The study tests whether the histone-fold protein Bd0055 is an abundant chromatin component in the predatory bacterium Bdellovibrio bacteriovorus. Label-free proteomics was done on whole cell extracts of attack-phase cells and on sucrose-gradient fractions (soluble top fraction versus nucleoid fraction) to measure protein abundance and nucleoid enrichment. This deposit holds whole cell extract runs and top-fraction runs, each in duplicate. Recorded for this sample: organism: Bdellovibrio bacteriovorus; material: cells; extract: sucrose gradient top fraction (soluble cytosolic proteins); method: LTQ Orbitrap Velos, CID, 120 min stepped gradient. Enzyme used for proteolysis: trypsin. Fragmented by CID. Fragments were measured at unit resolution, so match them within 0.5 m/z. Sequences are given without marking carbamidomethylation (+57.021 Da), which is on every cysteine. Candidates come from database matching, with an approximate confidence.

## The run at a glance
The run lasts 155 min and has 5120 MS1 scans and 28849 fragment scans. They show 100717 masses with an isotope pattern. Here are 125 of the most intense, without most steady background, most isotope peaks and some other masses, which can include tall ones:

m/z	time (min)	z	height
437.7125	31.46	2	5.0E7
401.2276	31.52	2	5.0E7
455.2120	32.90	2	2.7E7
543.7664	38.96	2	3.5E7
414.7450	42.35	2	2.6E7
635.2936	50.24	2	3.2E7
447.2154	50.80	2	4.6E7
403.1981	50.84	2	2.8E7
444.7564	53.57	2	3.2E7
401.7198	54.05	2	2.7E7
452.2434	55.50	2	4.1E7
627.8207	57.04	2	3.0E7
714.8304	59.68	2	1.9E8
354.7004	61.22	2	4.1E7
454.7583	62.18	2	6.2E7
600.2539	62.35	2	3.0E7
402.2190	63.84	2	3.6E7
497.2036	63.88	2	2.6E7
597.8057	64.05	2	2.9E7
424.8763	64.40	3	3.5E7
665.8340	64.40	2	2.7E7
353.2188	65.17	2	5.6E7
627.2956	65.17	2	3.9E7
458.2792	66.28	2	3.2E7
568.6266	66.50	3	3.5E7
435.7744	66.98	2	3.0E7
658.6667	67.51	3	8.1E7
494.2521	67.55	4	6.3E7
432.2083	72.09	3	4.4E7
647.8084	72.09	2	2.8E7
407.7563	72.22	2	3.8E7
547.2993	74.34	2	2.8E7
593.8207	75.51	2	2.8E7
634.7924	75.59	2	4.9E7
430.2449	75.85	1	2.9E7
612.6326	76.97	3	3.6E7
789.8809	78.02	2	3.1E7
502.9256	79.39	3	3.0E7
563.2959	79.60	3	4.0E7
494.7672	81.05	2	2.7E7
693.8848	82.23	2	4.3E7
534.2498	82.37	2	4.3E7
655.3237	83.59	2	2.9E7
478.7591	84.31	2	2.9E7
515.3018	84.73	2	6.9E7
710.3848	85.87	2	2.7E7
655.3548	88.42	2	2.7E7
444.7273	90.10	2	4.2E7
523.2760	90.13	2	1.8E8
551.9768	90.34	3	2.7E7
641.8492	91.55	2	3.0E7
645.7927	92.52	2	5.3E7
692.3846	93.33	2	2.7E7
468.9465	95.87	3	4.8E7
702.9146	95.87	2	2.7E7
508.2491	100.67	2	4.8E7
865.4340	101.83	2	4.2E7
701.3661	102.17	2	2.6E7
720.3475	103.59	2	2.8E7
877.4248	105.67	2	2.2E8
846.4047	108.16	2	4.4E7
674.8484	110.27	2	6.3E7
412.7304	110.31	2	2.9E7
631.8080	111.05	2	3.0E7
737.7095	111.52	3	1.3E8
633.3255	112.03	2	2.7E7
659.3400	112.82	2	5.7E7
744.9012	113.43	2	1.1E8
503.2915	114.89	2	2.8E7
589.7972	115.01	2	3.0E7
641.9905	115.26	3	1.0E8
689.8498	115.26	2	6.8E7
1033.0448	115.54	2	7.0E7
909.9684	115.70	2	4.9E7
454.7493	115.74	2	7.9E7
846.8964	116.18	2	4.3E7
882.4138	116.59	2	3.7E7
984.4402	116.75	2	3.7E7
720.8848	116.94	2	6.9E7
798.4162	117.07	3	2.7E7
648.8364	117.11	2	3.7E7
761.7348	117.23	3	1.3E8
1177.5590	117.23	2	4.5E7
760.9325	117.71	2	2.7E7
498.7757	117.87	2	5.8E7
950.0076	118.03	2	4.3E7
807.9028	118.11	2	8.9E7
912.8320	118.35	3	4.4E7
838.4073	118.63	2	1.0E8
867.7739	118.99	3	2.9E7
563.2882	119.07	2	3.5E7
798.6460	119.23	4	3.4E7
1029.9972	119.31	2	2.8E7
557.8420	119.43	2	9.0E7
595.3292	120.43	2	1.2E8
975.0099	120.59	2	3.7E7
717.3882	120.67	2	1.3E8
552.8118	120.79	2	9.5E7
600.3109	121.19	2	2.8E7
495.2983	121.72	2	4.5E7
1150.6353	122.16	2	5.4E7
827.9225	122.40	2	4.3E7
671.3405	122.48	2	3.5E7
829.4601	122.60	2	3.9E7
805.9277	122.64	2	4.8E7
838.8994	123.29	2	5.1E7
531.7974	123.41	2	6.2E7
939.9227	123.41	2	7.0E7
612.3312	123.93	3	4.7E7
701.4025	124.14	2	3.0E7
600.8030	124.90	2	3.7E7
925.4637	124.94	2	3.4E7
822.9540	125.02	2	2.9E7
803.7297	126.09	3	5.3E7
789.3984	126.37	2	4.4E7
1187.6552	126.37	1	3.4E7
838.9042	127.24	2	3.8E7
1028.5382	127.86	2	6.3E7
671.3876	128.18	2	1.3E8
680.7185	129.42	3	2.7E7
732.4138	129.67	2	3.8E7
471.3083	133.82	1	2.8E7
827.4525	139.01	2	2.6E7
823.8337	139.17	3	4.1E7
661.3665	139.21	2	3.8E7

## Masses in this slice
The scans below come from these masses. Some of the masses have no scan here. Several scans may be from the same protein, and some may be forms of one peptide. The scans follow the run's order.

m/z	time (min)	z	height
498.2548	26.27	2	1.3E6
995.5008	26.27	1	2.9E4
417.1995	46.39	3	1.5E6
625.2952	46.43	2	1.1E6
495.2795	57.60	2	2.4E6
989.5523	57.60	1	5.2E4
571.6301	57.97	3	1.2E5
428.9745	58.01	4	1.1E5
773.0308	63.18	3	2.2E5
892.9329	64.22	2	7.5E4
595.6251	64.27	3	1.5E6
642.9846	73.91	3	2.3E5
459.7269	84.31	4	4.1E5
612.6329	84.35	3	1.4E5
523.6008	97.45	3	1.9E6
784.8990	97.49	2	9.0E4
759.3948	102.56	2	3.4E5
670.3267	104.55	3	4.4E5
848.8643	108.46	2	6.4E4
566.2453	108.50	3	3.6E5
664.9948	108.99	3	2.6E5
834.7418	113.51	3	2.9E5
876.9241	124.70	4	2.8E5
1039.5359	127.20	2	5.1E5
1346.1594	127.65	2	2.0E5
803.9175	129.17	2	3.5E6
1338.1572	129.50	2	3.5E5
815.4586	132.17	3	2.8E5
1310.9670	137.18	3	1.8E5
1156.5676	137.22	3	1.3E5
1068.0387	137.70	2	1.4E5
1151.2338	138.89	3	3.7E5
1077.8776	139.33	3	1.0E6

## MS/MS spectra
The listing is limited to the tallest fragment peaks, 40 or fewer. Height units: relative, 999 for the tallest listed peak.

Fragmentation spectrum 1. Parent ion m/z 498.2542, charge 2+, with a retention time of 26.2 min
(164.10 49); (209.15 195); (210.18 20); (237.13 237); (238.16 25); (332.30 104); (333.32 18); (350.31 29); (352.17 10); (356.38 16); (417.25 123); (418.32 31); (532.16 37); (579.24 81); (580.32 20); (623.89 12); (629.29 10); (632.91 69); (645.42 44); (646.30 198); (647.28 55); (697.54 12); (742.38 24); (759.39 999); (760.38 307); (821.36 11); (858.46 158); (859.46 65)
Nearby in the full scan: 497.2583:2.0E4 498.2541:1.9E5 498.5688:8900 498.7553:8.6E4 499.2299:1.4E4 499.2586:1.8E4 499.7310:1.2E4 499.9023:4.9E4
Top candidate: HVLNDNAGR
Match probability: 99%
Other candidates: none found
From: Pyruvate dehydrogenase E1 component (ace, Q6MQR6)
Interpreted peaks: {"209.15": "a2", "237.13": "b2", "332.30": "b3-H2O", "350.31": "b3", "417.25": "y4", "418.32": "y4 isotope", "532.16": "y5", "579.24": "b5", "580.32": "b5 isotope", "629.29": "y6-NH3", "646.30": "y6", "647.28": "y6 isotope", "742.38": "y7-NH3", "759.39": "y7", "760.38": "y7 isotope", "821.36": "b8", "858.46": "y8", "859.46": "y8 isotope"}

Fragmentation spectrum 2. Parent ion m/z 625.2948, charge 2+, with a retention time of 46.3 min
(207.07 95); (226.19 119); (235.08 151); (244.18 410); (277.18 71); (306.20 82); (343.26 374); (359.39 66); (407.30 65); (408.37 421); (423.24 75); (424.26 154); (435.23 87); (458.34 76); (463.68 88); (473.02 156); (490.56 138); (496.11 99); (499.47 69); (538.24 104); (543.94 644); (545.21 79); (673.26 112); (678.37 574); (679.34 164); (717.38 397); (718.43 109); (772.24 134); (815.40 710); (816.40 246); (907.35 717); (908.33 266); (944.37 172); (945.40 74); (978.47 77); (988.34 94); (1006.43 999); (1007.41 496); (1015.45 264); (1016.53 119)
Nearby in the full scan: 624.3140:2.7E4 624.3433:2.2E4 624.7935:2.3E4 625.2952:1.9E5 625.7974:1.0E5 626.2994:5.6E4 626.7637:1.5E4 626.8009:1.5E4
Top candidate: YAAEHGYDVPK
Match probability: 99%
Other candidates: none found
From: Pyruvate dehydrogenase E1 component (ace, Q6MQR6)
Interpreted peaks: {"207.07": "a2", "226.19": "y2-H2O", "235.08": "b2", "244.18": "y2", "306.20": "b3", "343.26": "y3", "407.30": "a4", "408.37": "y7 2+", "435.23": "b4", "458.34": "y4", "463.68": "y8-H2O 2+", "473.02": "y8 2+", "499.47": "y9-H2O 2+", "543.94": "y10 2+", "678.37": "y6", "679.34": "y6 isotope", "815.40": "y7", "816.40": "y7 isotope", "907.35": "b8", "908.33": "b8 isotope", "944.37": "y8", "945.40": "y8 isotope", "978.47": "a9", "988.34": "b9-H2O", "1006.43": "b9", "1007.41": "b9 isotope", "1015.45": "y9", "1016.53": "y9 isotope"}

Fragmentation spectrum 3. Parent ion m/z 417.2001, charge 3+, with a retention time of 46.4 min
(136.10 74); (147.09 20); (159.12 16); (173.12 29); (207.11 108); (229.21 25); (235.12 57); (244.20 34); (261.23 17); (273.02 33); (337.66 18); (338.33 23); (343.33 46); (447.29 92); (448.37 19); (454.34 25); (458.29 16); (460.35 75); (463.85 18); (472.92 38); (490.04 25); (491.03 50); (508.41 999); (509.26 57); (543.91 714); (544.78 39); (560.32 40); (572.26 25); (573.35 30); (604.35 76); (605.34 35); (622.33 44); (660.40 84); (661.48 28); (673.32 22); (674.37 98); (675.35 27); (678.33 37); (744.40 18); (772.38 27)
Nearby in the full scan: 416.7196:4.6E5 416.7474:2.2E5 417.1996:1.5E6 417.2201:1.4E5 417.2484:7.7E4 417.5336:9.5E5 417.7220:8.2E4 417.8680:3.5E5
Same neutral mass as scan 2, in a different charge state and at about the same time. Recurring here: that scan's b2, y2, y3, y4, y6, y8 2+ and y10 2+.
Top candidate: YAAEHGYDVPK
Match probability: 99%
Other candidates: none found
From: Pyruvate dehydrogenase E1 component (ace, Q6MQR6)
Interpreted peaks: {"147.09": "y1", "207.11": "a2", "235.12": "b2", "244.20": "y2", "343.33": "y3", "454.34": "b8 2+", "458.29": "y4", "472.92": "y8 2+", "508.41": "y9 2+", "543.91": "y10 2+", "572.26": "b5", "660.40": "y6-H2O", "661.48": "y6-H2O isotope", "678.33": "y6"}

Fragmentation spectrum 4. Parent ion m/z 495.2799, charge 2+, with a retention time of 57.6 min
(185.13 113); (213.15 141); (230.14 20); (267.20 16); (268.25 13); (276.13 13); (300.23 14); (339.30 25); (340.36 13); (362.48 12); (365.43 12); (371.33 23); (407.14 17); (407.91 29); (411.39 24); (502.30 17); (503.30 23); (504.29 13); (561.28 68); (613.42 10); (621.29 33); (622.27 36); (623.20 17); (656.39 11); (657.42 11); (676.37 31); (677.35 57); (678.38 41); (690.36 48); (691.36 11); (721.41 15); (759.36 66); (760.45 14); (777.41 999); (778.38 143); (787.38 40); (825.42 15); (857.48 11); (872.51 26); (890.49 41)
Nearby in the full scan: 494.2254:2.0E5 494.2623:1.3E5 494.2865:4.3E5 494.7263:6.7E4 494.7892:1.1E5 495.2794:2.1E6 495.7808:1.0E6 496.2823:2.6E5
Top candidate: VLSETALEK
Match probability: 99%
Other candidates: none found
From: Pyruvate dehydrogenase E1 component (ace, Q6MQR6)
Interpreted peaks: {"185.13": "a2", "213.15": "b2", "276.13": "y2", "371.33": "y3-H2O", "561.28": "y5", "690.36": "y6", "691.36": "y6 isotope", "759.36": "y7-H2O", "777.41": "y7", "778.38": "y7 isotope", "872.51": "y8-H2O", "890.49": "y8"}

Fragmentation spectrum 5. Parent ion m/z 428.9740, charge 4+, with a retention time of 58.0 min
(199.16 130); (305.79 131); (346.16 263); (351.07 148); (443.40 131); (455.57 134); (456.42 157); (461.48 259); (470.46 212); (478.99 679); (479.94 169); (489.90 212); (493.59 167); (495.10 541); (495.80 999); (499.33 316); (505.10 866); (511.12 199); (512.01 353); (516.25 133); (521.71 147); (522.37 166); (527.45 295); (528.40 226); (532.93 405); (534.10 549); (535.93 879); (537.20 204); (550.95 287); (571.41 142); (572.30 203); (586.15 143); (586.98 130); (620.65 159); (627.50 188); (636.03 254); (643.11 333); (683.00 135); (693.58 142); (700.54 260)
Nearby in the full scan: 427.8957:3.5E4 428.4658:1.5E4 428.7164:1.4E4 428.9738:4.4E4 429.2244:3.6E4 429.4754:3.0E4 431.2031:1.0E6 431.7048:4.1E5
Top candidate: LSLEEANQAM(ox)HGLRK
Match probability: 99%
Other candidates: none found
From: Pyruvate dehydrogenase E1 component (ace, Q6MQR6)
Interpreted peaks: {"305.79": "y5 2+", "443.40": "b8 2+ or b4", "478.99": "y8 2+ or b9 2+", "505.10": "y13 3+", "534.10": "y14 3+", "535.93": "y9 2+", "571.41": "y10 2+", "572.30": "b5", "620.65": "b11 2+", "636.03": "y11 2+", "643.11": "b6", "700.54": "y12 2+"}

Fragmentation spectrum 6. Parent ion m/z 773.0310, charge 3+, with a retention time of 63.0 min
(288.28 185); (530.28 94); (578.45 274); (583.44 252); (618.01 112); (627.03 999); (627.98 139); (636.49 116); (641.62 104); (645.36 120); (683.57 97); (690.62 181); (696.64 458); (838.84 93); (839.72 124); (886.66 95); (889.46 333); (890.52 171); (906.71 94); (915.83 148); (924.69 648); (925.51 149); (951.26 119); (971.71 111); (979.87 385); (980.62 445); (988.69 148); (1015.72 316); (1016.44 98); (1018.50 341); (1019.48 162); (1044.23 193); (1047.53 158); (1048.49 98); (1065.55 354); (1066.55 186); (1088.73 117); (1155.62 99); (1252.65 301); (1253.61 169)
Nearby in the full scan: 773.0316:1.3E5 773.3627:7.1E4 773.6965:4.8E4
Top candidate: AAAQQGNHSSLPHEDEVEELR
Match probability: 99%
Other candidates: none found
From: Pyruvate dehydrogenase E1 component (ace, Q6MQR6)
Interpreted peaks: {"288.28": "y2", "578.45": "y9 2+", "618.01": "y10-H2O 2+", "627.03": "y10 2+", "645.36": "y5", "683.57": "y11 2+", "838.84": "y14 2+", "886.66": "b17 2+", "889.46": "y7", "890.52": "y7 isotope", "924.69": "y16 2+", "951.26": "b18 2+", "988.69": "y17 2+", "1015.72": "b19 2+", "1018.50": "y8", "1019.48": "y8 isotope", "1047.53": "b11-H2O", "1048.49": "b11-H2O isotope", "1065.55": "b11", "1066.55": "b11 isotope", "1155.62": "y9", "1252.65": "y10", "1253.61": "y10 isotope"}

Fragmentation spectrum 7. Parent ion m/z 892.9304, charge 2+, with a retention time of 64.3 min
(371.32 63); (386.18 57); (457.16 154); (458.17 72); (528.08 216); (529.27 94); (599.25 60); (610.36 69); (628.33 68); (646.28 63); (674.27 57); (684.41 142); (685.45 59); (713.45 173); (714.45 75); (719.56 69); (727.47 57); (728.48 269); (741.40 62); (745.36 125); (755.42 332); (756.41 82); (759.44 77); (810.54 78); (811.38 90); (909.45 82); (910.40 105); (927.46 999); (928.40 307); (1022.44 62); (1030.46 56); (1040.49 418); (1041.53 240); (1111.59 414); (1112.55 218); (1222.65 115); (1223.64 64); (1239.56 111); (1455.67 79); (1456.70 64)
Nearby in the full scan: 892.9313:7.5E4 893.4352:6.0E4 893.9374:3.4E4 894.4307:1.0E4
Top candidate: VMVSEQALGDANQASHK
Match probability: 99%
Other candidates: none found
From: Pyruvate dehydrogenase E1 component (ace, Q6MQR6)
Interpreted peaks: {"371.32": "y3", "646.28": "a6", "674.27": "b6", "684.41": "y6", "685.45": "y6 isotope", "727.47": "b7-H2O", "728.48": "y14 2+ or b7-NH3", "745.36": "b7", "755.42": "y7", "756.41": "y7 isotope", "909.45": "y9-H2O", "910.40": "y9-NH3", "927.46": "y9", "928.40": "y9 isotope", "1022.44": "y10-H2O", "1030.46": "b10", "1040.49": "y10", "1041.53": "y10 isotope", "1111.59": "y11", "1112.55": "y11 isotope", "1222.65": "y12-NH3", "1223.64": "y12-NH3 isotope", "1239.56": "y12", "1455.67": "y14", "1456.70": "y14 isotope"}

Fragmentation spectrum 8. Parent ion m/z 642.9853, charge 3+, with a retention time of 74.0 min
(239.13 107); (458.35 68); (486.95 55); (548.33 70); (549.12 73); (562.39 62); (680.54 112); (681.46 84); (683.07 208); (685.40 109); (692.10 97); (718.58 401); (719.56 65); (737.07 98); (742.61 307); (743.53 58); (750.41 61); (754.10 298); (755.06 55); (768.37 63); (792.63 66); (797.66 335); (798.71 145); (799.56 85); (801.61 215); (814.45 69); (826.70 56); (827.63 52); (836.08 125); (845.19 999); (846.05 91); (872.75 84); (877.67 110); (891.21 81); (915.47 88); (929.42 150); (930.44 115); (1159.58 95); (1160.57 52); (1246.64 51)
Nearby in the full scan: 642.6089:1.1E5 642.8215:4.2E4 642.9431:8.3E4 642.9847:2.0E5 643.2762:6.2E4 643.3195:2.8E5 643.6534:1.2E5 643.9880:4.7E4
Top candidate: THSEIISPFTEHCLQK
Match probability: 99%
Other candidates: none found
From: Glycoprotein endopeptidase (Bd3788, Q6MGY1)
Interpreted peaks: {"239.13": "b2", "458.35": "y7 2+", "548.33": "y4", "680.54": "y11 2+", "685.40": "y5", "737.07": "y12 2+", "750.41": "b7-H2O", "768.37": "b7", "792.63": "y13-H2O 2+", "801.61": "y13 2+", "814.45": "y6", "836.08": "y14-H2O 2+", "845.19": "y14 2+", "891.21": "b15 2+", "915.47": "y7", "1159.58": "y9", "1160.57": "y9 isotope", "1246.64": "y10"}

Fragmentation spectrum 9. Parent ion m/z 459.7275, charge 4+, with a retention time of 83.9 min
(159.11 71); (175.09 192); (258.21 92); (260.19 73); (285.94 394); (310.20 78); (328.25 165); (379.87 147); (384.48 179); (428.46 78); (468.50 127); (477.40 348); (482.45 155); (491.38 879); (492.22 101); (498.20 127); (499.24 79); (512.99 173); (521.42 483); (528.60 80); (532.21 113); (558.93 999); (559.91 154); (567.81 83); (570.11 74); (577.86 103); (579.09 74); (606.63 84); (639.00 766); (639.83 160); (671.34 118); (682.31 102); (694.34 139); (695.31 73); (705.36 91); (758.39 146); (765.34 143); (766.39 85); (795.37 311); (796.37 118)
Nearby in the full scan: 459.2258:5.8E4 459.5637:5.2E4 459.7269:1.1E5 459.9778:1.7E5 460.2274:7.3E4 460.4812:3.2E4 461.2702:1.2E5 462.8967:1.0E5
Top candidate: AAHWTDLWPSATHSQK
Match probability: 90%
Other candidates: none found
From: Pyruvate dehydrogenase E1 component (ace, Q6MQR6)
Interpreted peaks: {"159.11": "W immonium", "258.21": "y2-NH3", "285.94": "y8 3+", "379.87": "y7 2+ or y10-H2O 3+", "428.46": "y8 2+", "482.45": "b8-H2O 2+", "491.38": "b8 2+", "521.42": "y9 2+", "577.86": "y10 2+", "671.34": "y6", "682.31": "b6", "758.39": "y7", "795.37": "b7", "796.37": "b7 isotope"}

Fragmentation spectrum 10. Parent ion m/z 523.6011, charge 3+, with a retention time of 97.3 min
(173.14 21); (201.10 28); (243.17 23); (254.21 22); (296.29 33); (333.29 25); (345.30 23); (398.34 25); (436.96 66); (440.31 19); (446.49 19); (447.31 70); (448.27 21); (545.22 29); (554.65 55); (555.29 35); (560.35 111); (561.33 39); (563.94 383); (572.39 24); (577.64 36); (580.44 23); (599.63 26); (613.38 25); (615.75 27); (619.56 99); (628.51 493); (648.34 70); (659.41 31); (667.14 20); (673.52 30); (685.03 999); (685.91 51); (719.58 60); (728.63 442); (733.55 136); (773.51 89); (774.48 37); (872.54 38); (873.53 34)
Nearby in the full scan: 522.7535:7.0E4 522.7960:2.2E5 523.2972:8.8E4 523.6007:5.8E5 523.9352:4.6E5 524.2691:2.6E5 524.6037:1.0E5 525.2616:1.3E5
Relative to scan 5, the neutral mass is about 144.09 Da lighter. The peaks in common include scan 5's b5. Moved by the same mass, divided by the ion's charge: that scan's y11 2+ to 563.94 (y10 2+ here), y12 2+ to 628.51 (y11 2+ here).
Top candidate: LSLEEANQAMHGLR
Match probability: 99%
Other candidates: none found
From: Pyruvate dehydrogenase E1 component (ace, Q6MQR6)
Interpreted peaks: {"201.10": "b2", "296.29": "b3-H2O", "345.30": "y3", "563.94": "y10 2+", "572.39": "b5", "613.38": "y5", "619.56": "y11-H2O 2+", "628.51": "y11 2+", "685.03": "y12 2+", "728.63": "y13 2+"}

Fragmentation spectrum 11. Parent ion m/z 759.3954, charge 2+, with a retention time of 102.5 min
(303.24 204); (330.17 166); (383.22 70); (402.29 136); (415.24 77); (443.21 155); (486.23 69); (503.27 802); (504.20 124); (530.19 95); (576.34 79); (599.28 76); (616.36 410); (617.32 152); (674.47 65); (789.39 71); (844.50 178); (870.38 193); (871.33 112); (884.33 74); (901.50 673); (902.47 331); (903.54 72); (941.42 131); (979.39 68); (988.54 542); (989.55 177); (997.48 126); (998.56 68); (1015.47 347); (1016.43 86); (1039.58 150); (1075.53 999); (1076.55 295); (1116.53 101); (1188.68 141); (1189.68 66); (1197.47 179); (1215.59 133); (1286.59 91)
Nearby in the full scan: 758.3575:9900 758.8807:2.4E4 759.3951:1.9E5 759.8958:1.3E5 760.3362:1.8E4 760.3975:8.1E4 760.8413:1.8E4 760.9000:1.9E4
Top candidate: AEEISSGDLITVAGR
Match probability: 99%
Other candidates: none found
From: Pyruvate dehydrogenase E1 component (ace, Q6MQR6)
Interpreted peaks: {"303.24": "y3", "330.17": "b3", "402.29": "y4", "415.24": "a4", "443.21": "b4", "486.23": "y5-NH3", "503.27": "y5", "504.20": "y5 isotope", "530.19": "b5", "599.28": "b6-H2O", "616.36": "y6", "617.32": "b6", "674.47": "b7", "789.39": "b8", "844.50": "y8", "884.33": "b9-H2O", "901.50": "y9", "988.54": "y10", "989.55": "y10 isotope", "997.48": "b10-H2O", "998.56": "b10-H2O isotope", "1015.47": "b10", "1016.43": "b10 isotope", "1075.53": "y11", "1076.55": "y11 isotope", "1116.53": "b11", "1188.68": "y12", "1189.68": "y12 isotope", "1215.59": "b12", "1286.59": "b13"}

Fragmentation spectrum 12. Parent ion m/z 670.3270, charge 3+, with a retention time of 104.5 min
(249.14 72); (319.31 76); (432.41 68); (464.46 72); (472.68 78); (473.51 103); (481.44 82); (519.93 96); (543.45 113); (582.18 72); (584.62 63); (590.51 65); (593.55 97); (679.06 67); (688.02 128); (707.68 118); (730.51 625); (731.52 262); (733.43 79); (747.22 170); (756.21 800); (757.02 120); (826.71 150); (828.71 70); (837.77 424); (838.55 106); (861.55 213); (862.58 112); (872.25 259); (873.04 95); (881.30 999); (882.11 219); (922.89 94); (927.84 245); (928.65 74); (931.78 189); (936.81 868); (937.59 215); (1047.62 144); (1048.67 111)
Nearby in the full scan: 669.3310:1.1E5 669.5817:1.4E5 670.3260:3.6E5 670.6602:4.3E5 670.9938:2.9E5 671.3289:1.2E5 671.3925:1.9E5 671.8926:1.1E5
Top candidate: M(ox)TSYPHTQWMLGQLTAK
Match probability: 99%
Other candidates: none found
From: Pyruvate dehydrogenase E1 component (ace, Q6MQR6)
Interpreted peaks: {"249.14": "b2", "319.31": "y3", "432.41": "y4", "543.45": "y5-NH3", "688.02": "b11-H2O 2+", "707.68": "y12 2+", "730.51": "y7", "731.52": "y7 isotope", "733.43": "b6", "756.21": "y13 2+", "828.71": "y14-H2O 2+", "837.77": "y14 2+", "861.55": "y8", "862.58": "y8 isotope", "881.30": "y15 2+", "931.78": "y16 2+", "1047.62": "y9", "1048.67": "y9 isotope"}

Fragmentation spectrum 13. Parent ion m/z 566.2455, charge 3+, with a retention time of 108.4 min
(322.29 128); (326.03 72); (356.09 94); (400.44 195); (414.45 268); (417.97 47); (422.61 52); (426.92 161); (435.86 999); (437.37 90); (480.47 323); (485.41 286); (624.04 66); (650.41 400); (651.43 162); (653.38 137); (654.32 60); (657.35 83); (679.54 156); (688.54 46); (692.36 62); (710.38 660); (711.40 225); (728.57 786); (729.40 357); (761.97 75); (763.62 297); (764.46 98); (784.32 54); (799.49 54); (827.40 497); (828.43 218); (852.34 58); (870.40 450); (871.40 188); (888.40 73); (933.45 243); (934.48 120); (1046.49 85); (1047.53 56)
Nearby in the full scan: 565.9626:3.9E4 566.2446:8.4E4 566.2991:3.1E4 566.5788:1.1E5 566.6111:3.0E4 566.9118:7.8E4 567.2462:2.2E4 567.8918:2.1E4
Top candidate: DAHFWAVCGDSEFR
Match probability: 99%
Other candidates: none found
From: Pyruvate dehydrogenase E1 component (ace, Q6MQR6)
Interpreted peaks: {"322.29": "y2", "414.45": "b7 2+", "426.92": "y7-H2O 2+", "435.86": "y7 2+", "485.41": "y8 2+ or b8-H2O 2+", "624.04": "b11 2+", "653.38": "y5", "654.32": "y5 isotope", "657.35": "b5", "679.54": "b12-H2O 2+", "688.54": "b12 2+", "692.36": "y6-H2O", "710.38": "y6", "711.40": "y6 isotope", "728.57": "b6", "729.40": "b6 isotope", "761.97": "b13 2+", "827.40": "b7", "828.43": "b7 isotope", "852.34": "y7-H2O", "870.40": "y7", "871.40": "y7 isotope"}

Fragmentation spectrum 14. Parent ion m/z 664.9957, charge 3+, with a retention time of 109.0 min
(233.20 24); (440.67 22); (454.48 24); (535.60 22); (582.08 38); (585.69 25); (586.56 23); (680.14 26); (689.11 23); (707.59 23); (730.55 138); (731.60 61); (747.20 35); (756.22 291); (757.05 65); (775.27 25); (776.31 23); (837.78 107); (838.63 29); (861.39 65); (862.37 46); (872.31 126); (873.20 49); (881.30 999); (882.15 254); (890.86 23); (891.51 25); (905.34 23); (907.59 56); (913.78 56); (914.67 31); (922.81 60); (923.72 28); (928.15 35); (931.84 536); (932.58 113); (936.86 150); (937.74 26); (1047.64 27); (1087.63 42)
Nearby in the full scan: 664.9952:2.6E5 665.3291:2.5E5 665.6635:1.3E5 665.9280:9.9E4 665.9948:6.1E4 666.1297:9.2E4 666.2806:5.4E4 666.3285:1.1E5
Against scan 12, this peptide measures about 15.99 Da lighter. Recurring here: scan 12's y7, y9, y12 2+, y13 2+, y15 2+ and y16 2+. Shifted by that mass: that scan's b2 to 233.20.
Top candidate: MTSYPHTQWMLGQLTAK
Match probability: 99%
Other candidates: none found
From: Pyruvate dehydrogenase E1 component (ace, Q6MQR6)
Interpreted peaks: {"233.20": "b2", "689.11": "b11 2+", "707.59": "y12 2+", "730.55": "y7", "731.60": "y7 isotope", "756.22": "y13 2+", "837.78": "y14 2+ or b14 2+", "872.31": "y15-H2O 2+ or y15-NH3 2+", "881.30": "y15 2+", "931.84": "y16 2+", "1047.64": "y9"}

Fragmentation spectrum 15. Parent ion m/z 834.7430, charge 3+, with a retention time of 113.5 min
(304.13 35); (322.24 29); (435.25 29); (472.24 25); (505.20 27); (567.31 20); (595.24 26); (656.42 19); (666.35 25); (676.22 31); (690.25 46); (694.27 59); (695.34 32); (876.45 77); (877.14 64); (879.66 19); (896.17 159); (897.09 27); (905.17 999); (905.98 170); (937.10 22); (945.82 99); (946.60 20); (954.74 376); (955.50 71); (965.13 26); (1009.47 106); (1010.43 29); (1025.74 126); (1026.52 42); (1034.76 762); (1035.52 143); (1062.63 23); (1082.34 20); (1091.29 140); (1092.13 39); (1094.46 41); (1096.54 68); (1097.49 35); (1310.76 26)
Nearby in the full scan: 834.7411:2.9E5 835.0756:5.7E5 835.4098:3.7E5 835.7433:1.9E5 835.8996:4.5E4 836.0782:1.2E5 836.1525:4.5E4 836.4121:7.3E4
Top candidate: SSFICVGTPSGVTLSPEGAQHGWK
Match probability: 90%
Other candidates: none found
From: Pyruvate dehydrogenase E1 component (ace, Q6MQR6)
Interpreted peaks: {"304.13": "b3-H2O", "322.24": "b3", "435.25": "b4", "505.20": "y9 2+", "567.31": "a5", "595.24": "b5", "666.35": "a6", "676.22": "b6-H2O", "690.25": "y20 3+", "694.27": "b6", "695.34": "b6 isotope", "876.45": "y17 2+", "896.17": "y18-H2O 2+", "905.17": "y18 2+", "945.82": "y19-H2O 2+ or y19-NH3 2+", "954.74": "y19 2+", "1009.47": "y9", "1010.43": "y9 isotope", "1025.74": "y20-H2O 2+", "1034.76": "y20 2+", "1091.29": "y21 2+", "1096.54": "y10", "1097.49": "y10 isotope", "1310.76": "y12"}

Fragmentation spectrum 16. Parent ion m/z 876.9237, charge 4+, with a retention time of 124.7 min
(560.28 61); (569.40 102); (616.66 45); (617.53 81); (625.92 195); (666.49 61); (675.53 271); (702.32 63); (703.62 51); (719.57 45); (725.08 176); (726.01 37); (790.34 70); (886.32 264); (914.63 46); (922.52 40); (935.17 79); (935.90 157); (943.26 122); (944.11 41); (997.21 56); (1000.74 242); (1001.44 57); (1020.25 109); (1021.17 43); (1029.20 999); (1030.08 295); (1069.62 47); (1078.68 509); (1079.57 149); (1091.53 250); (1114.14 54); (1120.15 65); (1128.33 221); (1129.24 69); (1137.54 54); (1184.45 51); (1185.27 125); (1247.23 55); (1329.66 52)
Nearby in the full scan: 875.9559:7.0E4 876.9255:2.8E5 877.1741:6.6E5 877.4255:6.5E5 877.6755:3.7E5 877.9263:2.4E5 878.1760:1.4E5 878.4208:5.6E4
Top candidate: ELSQHISQDVLVVGDGWEAYHEYFPEELSK
Match probability: 90%
Other candidates: none found
From: Glycoprotein endopeptidase (Bd3788, Q6MGY1)
Interpreted peaks: {"569.40": "b10 2+", "625.92": "b11 2+", "675.53": "b12 2+", "702.32": "y6", "719.57": "y18 3+", "725.08": "b13 2+", "886.32": "b23 3+", "914.63": "y14 2+", "943.26": "y15 2+", "997.21": "b18 2+", "1000.74": "y16 2+", "1029.20": "y17 2+", "1069.62": "y18-H2O 2+", "1078.68": "y18 2+", "1091.53": "b28 3+", "1114.14": "b20 2+", "1128.33": "y19 2+", "1137.54": "b10", "1184.45": "y20 2+", "1247.23": "b22 2+"}

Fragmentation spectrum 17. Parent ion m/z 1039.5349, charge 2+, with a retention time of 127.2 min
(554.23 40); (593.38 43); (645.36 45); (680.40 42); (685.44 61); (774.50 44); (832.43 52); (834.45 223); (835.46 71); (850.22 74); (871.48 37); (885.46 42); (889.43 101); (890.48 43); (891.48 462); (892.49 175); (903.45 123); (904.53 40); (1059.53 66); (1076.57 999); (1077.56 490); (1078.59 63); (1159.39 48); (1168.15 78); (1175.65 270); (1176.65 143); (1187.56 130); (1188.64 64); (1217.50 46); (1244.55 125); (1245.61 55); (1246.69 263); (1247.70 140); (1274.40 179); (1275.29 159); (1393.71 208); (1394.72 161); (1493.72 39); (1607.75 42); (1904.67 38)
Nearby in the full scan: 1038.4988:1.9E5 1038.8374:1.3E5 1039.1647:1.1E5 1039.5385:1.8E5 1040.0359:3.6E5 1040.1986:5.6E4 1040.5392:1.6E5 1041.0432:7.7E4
Top candidate: LEDIDVFAVGQGPGSFTGIR
Match probability: 99%
Other candidates: none found
From: Glycoprotein endopeptidase (Bd3788, Q6MGY1)
Interpreted peaks: {"593.38": "y5", "680.40": "y6", "685.44": "b6", "832.43": "b7", "834.45": "y8", "835.46": "y8 isotope", "885.46": "b8-H2O", "891.48": "y9", "892.49": "y9 isotope", "903.45": "b8", "904.53": "b8 isotope", "1076.57": "y11", "1077.56": "y11 isotope", "1175.65": "y12", "1176.65": "y12 isotope", "1187.56": "b11", "1188.64": "b11 isotope", "1244.55": "b12", "1245.61": "b12 isotope", "1246.69": "y13", "1247.70": "y13 isotope", "1393.71": "y14", "1394.72": "y14 isotope", "1607.75": "y16"}

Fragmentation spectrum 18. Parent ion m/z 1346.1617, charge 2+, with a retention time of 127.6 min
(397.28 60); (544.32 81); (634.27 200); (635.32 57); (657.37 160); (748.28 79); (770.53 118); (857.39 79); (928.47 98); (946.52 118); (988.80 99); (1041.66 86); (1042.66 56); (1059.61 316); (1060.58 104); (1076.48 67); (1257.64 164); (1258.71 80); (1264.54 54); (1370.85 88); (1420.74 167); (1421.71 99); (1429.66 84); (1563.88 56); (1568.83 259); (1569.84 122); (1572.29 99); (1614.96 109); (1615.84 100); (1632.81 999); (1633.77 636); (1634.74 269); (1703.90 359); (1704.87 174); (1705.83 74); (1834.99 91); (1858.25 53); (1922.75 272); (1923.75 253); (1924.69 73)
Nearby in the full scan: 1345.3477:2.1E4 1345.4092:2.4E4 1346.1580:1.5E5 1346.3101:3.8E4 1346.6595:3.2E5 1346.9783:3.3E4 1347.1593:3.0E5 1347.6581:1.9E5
Top candidate: LPGELFISMAPDVGTSTNLNPAM(ox)DGK
Match probability: 90%
Other candidates: none found
From: Pyruvate dehydrogenase E1 component (ace, Q6MQR6)
Interpreted peaks: {"397.28": "b4", "634.27": "y6", "635.32": "y6 isotope", "657.37": "b6", "748.28": "y7", "770.53": "b7", "857.39": "b8", "1041.66": "b10-H2O", "1042.66": "b10-H2O isotope", "1059.61": "b10", "1060.58": "b10 isotope", "1076.48": "y10", "1264.54": "y12", "1370.85": "b13", "1420.74": "y14", "1421.71": "y14 isotope", "1632.81": "y16", "1633.77": "y16 isotope", "1703.90": "y17", "1704.87": "y17 isotope", "1834.99": "y18"}

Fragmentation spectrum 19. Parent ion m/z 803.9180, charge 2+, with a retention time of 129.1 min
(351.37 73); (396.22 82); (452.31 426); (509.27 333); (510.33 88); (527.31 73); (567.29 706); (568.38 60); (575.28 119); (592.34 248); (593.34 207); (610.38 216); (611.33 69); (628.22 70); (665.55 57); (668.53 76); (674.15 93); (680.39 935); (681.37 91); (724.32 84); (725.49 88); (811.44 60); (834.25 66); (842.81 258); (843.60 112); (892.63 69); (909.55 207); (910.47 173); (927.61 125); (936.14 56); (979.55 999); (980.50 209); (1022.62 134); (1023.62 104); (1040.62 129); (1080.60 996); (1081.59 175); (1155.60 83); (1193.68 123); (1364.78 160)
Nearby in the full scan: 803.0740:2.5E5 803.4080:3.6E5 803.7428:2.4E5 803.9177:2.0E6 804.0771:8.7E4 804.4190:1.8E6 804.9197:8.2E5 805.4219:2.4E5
Top candidate: EIGNLTWILDYNR
Match probability: 99%
Other candidates: none found
From: Pyruvate dehydrogenase E1 component (ace, Q6MQR6)
Interpreted peaks: {"396.22": "b4-H2O", "452.31": "y3", "509.27": "b5-H2O", "527.31": "b5", "567.29": "y4", "568.38": "y4 isotope", "610.38": "b6-H2O", "628.22": "b6", "680.39": "y5", "681.37": "y5 isotope", "909.55": "b8-H2O", "927.61": "b8", "979.55": "y7", "980.50": "y7 isotope", "1022.62": "b9-H2O", "1040.62": "b9", "1080.60": "y8", "1081.59": "y8 isotope", "1155.60": "b10", "1193.68": "y9", "1364.78": "y11"}

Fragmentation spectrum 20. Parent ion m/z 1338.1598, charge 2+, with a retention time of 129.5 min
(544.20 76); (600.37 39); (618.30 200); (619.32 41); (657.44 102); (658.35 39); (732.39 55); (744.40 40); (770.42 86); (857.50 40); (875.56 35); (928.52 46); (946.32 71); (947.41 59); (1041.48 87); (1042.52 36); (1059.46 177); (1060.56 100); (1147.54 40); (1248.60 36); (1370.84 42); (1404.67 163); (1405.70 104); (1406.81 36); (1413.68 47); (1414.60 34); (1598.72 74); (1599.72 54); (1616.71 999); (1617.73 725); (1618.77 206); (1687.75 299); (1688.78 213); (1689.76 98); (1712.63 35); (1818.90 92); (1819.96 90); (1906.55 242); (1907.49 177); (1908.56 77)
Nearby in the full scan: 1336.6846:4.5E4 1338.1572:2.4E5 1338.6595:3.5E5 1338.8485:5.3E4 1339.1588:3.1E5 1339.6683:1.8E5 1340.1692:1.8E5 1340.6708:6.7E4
Against scan 18, the neutral mass is about 16.00 Da lighter. Shared peaks include that scan's b6, b7, b8, b10 and b13. Shifted by that mass: that scan's y6 to 618.30, y7 to 732.39, y12 to 1248.60, y14 to 1404.67, y16 to 1616.71.
Top candidate: LPGELFISMAPDVGTSTNLNPAMDGK
Match probability: 90%
Other candidates: none found
From: Pyruvate dehydrogenase E1 component (ace, Q6MQR6)
Interpreted peaks: {"600.37": "y6-H2O", "618.30": "y6", "619.32": "y6 isotope", "657.44": "b6", "658.35": "b6 isotope", "732.39": "y7", "770.42": "b7", "857.50": "b8", "1041.48": "b10-H2O", "1059.46": "b10", "1147.54": "y11", "1248.60": "y12", "1370.84": "b13", "1404.67": "y14", "1405.70": "y14 isotope", "1598.72": "y16-H2O", "1616.71": "y16", "1617.73": "y16 isotope", "1687.75": "y17", "1688.78": "y17 isotope", "1818.90": "y18", "1819.96": "y18 isotope"}

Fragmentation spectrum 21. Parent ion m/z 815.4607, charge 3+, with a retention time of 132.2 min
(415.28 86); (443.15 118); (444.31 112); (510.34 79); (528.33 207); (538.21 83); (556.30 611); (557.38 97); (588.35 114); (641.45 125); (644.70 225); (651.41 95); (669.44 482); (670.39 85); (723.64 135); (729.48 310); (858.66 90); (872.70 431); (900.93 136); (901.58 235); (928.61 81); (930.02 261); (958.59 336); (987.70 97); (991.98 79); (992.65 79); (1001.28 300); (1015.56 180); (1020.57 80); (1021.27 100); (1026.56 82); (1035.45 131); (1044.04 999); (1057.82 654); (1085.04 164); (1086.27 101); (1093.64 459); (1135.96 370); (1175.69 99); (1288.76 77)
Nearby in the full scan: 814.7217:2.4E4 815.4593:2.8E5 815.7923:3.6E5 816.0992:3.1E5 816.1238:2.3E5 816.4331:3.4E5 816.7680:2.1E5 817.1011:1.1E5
Top candidate: IPIVSVHDGEAGLLDNLGSIIGVR
Match probability: 99%
Other candidates: none found
From: Pyruvate dehydrogenase E1 component (ace, Q6MQR6)
Interpreted peaks: {"510.34": "b5", "588.35": "b12 2+", "644.70": "y6", "872.70": "b17 2+", "928.61": "y9", "1001.28": "b20 2+", "1044.04": "y10", "1057.82": "b21 2+", "1135.96": "b23 2+", "1175.69": "b12", "1288.76": "b13"}

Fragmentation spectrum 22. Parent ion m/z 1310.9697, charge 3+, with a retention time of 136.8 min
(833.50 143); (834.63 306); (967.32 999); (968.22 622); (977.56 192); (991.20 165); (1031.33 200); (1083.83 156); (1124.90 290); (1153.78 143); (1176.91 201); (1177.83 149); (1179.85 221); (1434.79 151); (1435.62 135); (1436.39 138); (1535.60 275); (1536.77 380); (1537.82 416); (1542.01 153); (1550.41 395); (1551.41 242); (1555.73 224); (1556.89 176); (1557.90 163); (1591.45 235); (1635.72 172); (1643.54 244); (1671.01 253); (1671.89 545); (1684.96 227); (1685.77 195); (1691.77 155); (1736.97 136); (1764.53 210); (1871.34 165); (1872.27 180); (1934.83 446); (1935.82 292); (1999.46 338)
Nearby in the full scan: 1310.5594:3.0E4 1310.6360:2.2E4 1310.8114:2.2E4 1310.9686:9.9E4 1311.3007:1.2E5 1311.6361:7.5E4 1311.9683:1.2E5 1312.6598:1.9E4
Top candidate: no confident match

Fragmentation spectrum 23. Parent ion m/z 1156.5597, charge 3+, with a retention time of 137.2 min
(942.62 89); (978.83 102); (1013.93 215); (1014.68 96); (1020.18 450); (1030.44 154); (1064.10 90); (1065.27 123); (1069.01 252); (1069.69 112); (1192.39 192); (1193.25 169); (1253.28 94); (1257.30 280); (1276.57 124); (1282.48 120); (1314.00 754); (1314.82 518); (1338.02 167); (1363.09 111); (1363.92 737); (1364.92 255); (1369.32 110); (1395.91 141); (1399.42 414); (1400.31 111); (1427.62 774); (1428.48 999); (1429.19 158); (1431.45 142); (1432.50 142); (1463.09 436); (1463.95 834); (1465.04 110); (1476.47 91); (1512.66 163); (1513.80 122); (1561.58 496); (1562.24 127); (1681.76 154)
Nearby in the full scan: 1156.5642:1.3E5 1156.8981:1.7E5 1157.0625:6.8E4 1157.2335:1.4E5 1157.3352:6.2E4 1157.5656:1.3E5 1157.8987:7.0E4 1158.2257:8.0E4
Top candidate: AEFPVAGAVNEEEVAAM(ox)SEAEMFAVVREEVLK
Match probability: 50%
Other candidates: AEFPVAGAVNEEEVAAMSEAEM(ox)FAVVREEVLK, 40%
From: Pyruvate dehydrogenase E1 component (ace, Q6MQR6)
Interpreted peaks, assuming the first: {"942.62": "y16 2+", "1013.93": "y18 2+", "1192.39": "y21 2+", "1314.00": "y23 2+", "1363.09": "y24 2+", "1427.62": "y26 2+", "1463.09": "y27 2+", "1512.66": "y28 2+"}

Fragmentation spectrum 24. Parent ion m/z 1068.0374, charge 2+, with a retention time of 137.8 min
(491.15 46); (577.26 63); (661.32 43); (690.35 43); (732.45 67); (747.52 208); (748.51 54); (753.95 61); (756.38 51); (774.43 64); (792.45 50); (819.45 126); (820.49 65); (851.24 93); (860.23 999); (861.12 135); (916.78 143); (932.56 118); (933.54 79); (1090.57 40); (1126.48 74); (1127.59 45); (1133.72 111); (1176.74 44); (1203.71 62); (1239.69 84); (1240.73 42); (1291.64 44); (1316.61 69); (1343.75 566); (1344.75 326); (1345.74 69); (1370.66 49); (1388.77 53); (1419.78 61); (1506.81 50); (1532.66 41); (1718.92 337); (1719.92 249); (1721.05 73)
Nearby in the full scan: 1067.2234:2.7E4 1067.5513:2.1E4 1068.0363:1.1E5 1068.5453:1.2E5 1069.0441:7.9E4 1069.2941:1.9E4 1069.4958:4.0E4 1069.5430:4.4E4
Top candidate: DSTLPDYPLATTLGLMAEAR
Match probability: 90%
Other candidates: none found
From: Glycoprotein endopeptidase (Bd3788, Q6MGY1)
Interpreted peaks: {"577.26": "y5", "690.35": "y6", "747.52": "y7", "748.51": "y7 isotope", "753.95": "y14 2+", "774.43": "b7-H2O", "792.45": "b7", "851.24": "y16-H2O 2+", "860.23": "y16 2+ or y8", "916.78": "y17 2+", "1133.72": "y11", "1343.75": "y13", "1344.75": "y13 isotope", "1370.66": "b13-H2O", "1388.77": "b13", "1506.81": "y14", "1718.92": "y16", "1719.92": "y16 isotope"}

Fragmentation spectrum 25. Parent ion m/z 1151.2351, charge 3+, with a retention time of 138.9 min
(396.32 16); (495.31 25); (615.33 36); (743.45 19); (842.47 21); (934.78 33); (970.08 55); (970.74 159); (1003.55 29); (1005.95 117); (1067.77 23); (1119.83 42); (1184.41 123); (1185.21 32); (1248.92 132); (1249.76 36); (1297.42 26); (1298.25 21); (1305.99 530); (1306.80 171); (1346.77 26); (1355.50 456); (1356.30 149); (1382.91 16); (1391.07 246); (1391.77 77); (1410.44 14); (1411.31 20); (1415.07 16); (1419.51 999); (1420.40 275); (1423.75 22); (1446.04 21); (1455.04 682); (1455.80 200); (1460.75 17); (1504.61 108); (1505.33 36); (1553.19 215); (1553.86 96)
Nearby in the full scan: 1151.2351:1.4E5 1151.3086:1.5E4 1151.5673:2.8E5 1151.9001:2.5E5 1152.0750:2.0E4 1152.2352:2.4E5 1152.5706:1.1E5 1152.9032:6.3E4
Top candidate: AEFPVAGAVNEEEVAAMSEAEMFAVVREEVLK
Match probability: 90%
Other candidates: none found
From: Pyruvate dehydrogenase E1 component (ace, Q6MQR6)
Interpreted peaks: {"615.33": "b6", "743.45": "b8", "842.47": "b9", "934.78": "y16 2+", "970.08": "y17 2+", "1003.55": "y28 3+", "1005.95": "y18 2+", "1119.83": "y20 2+", "1184.41": "y21 2+", "1248.92": "y22 2+", "1305.99": "y23 2+", "1355.50": "y24 2+", "1391.07": "y25 2+", "1419.51": "y26 2+", "1455.04": "y27 2+", "1504.61": "y28 2+", "1553.19": "y29 2+"}

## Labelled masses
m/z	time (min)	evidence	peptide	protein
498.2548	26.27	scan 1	HVLNDNAGR	ace
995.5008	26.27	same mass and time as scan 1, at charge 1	HVLNDNAGR	ace
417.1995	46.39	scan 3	YAAEHGYDVPK	ace
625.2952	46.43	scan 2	YAAEHGYDVPK	ace
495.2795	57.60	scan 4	VLSETALEK	ace
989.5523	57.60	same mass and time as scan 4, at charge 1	VLSETALEK	ace
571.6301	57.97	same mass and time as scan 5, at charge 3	LSLEEANQAM(ox)HGLRK	ace
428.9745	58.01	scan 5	LSLEEANQAM(ox)HGLRK	ace
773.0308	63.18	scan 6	AAAQQGNHSSLPHEDEVEELR	ace
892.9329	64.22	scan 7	VMVSEQALGDANQASHK	ace
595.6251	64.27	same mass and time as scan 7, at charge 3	VMVSEQALGDANQASHK	ace
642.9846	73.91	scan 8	THSEIISPFTEHCLQK	Glycoprotein endopeptidase (Q6MGY1)
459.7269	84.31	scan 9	AAHWTDLWPSATHSQK	ace
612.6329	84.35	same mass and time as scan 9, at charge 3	AAHWTDLWPSATHSQK	ace
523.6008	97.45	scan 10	LSLEEANQAMHGLR	ace
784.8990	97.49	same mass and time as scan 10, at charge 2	LSLEEANQAMHGLR	ace
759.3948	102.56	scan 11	AEEISSGDLITVAGR	ace
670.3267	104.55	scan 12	M(ox)TSYPHTQWMLGQLTAK	ace
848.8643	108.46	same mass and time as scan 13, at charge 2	DAHFWAVCGDSEFR	ace
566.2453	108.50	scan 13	DAHFWAVCGDSEFR	ace
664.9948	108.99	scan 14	MTSYPHTQWMLGQLTAK	ace
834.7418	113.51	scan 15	SSFICVGTPSGVTLSPEGAQHGWK	ace
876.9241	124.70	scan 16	ELSQHISQDVLVVGDGWEAYHEYFPEELSK	Glycoprotein endopeptidase (Q6MGY1)
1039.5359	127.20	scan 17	LEDIDVFAVGQGPGSFTGIR	Glycoprotein endopeptidase (Q6MGY1)
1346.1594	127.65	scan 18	LPGELFISMAPDVGTSTNLNPAM(ox)DGK	ace
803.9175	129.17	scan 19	EIGNLTWILDYNR	ace
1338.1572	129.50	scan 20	LPGELFISMAPDVGTSTNLNPAMDGK	ace
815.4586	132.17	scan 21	IPIVSVHDGEAGLLDNLGSIIGVR	ace
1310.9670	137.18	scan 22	not assigned	-
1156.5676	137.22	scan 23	AEFPVAGAVNEEEVAAM(ox)SEAEMFAVVREEVLK (site uncertain)	ace
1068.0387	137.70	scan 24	DSTLPDYPLATTLGLMAEAR	Glycoprotein endopeptidase (Q6MGY1)
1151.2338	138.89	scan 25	AEFPVAGAVNEEEVAAMSEAEMFAVVREEVLK	ace
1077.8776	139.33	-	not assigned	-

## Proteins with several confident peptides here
- Scans 1, 2, 3, 4, 5, 6, 7, 9, 10, 11, 12, 13, 14, 15, 18, 19, 20, 21, 23 and 25: 16 peptides of Pyruvate dehydrogenase E1 component (ace, Q6MQR6). These scans cover residues 101-115, 160-184, 199-211, 357-377, 446-462, 492-517, 605-628, 658-666, 704-735, 821-835, 837-860 and 896-937 of its 938 residues.
- Scans 8, 16, 17 and 24: 4 peptides of Glycoprotein endopeptidase (Bd3788, Q6MGY1). These scans cover residues 34-49, 54-73, 146-175 and 180-199 of its 234 residues.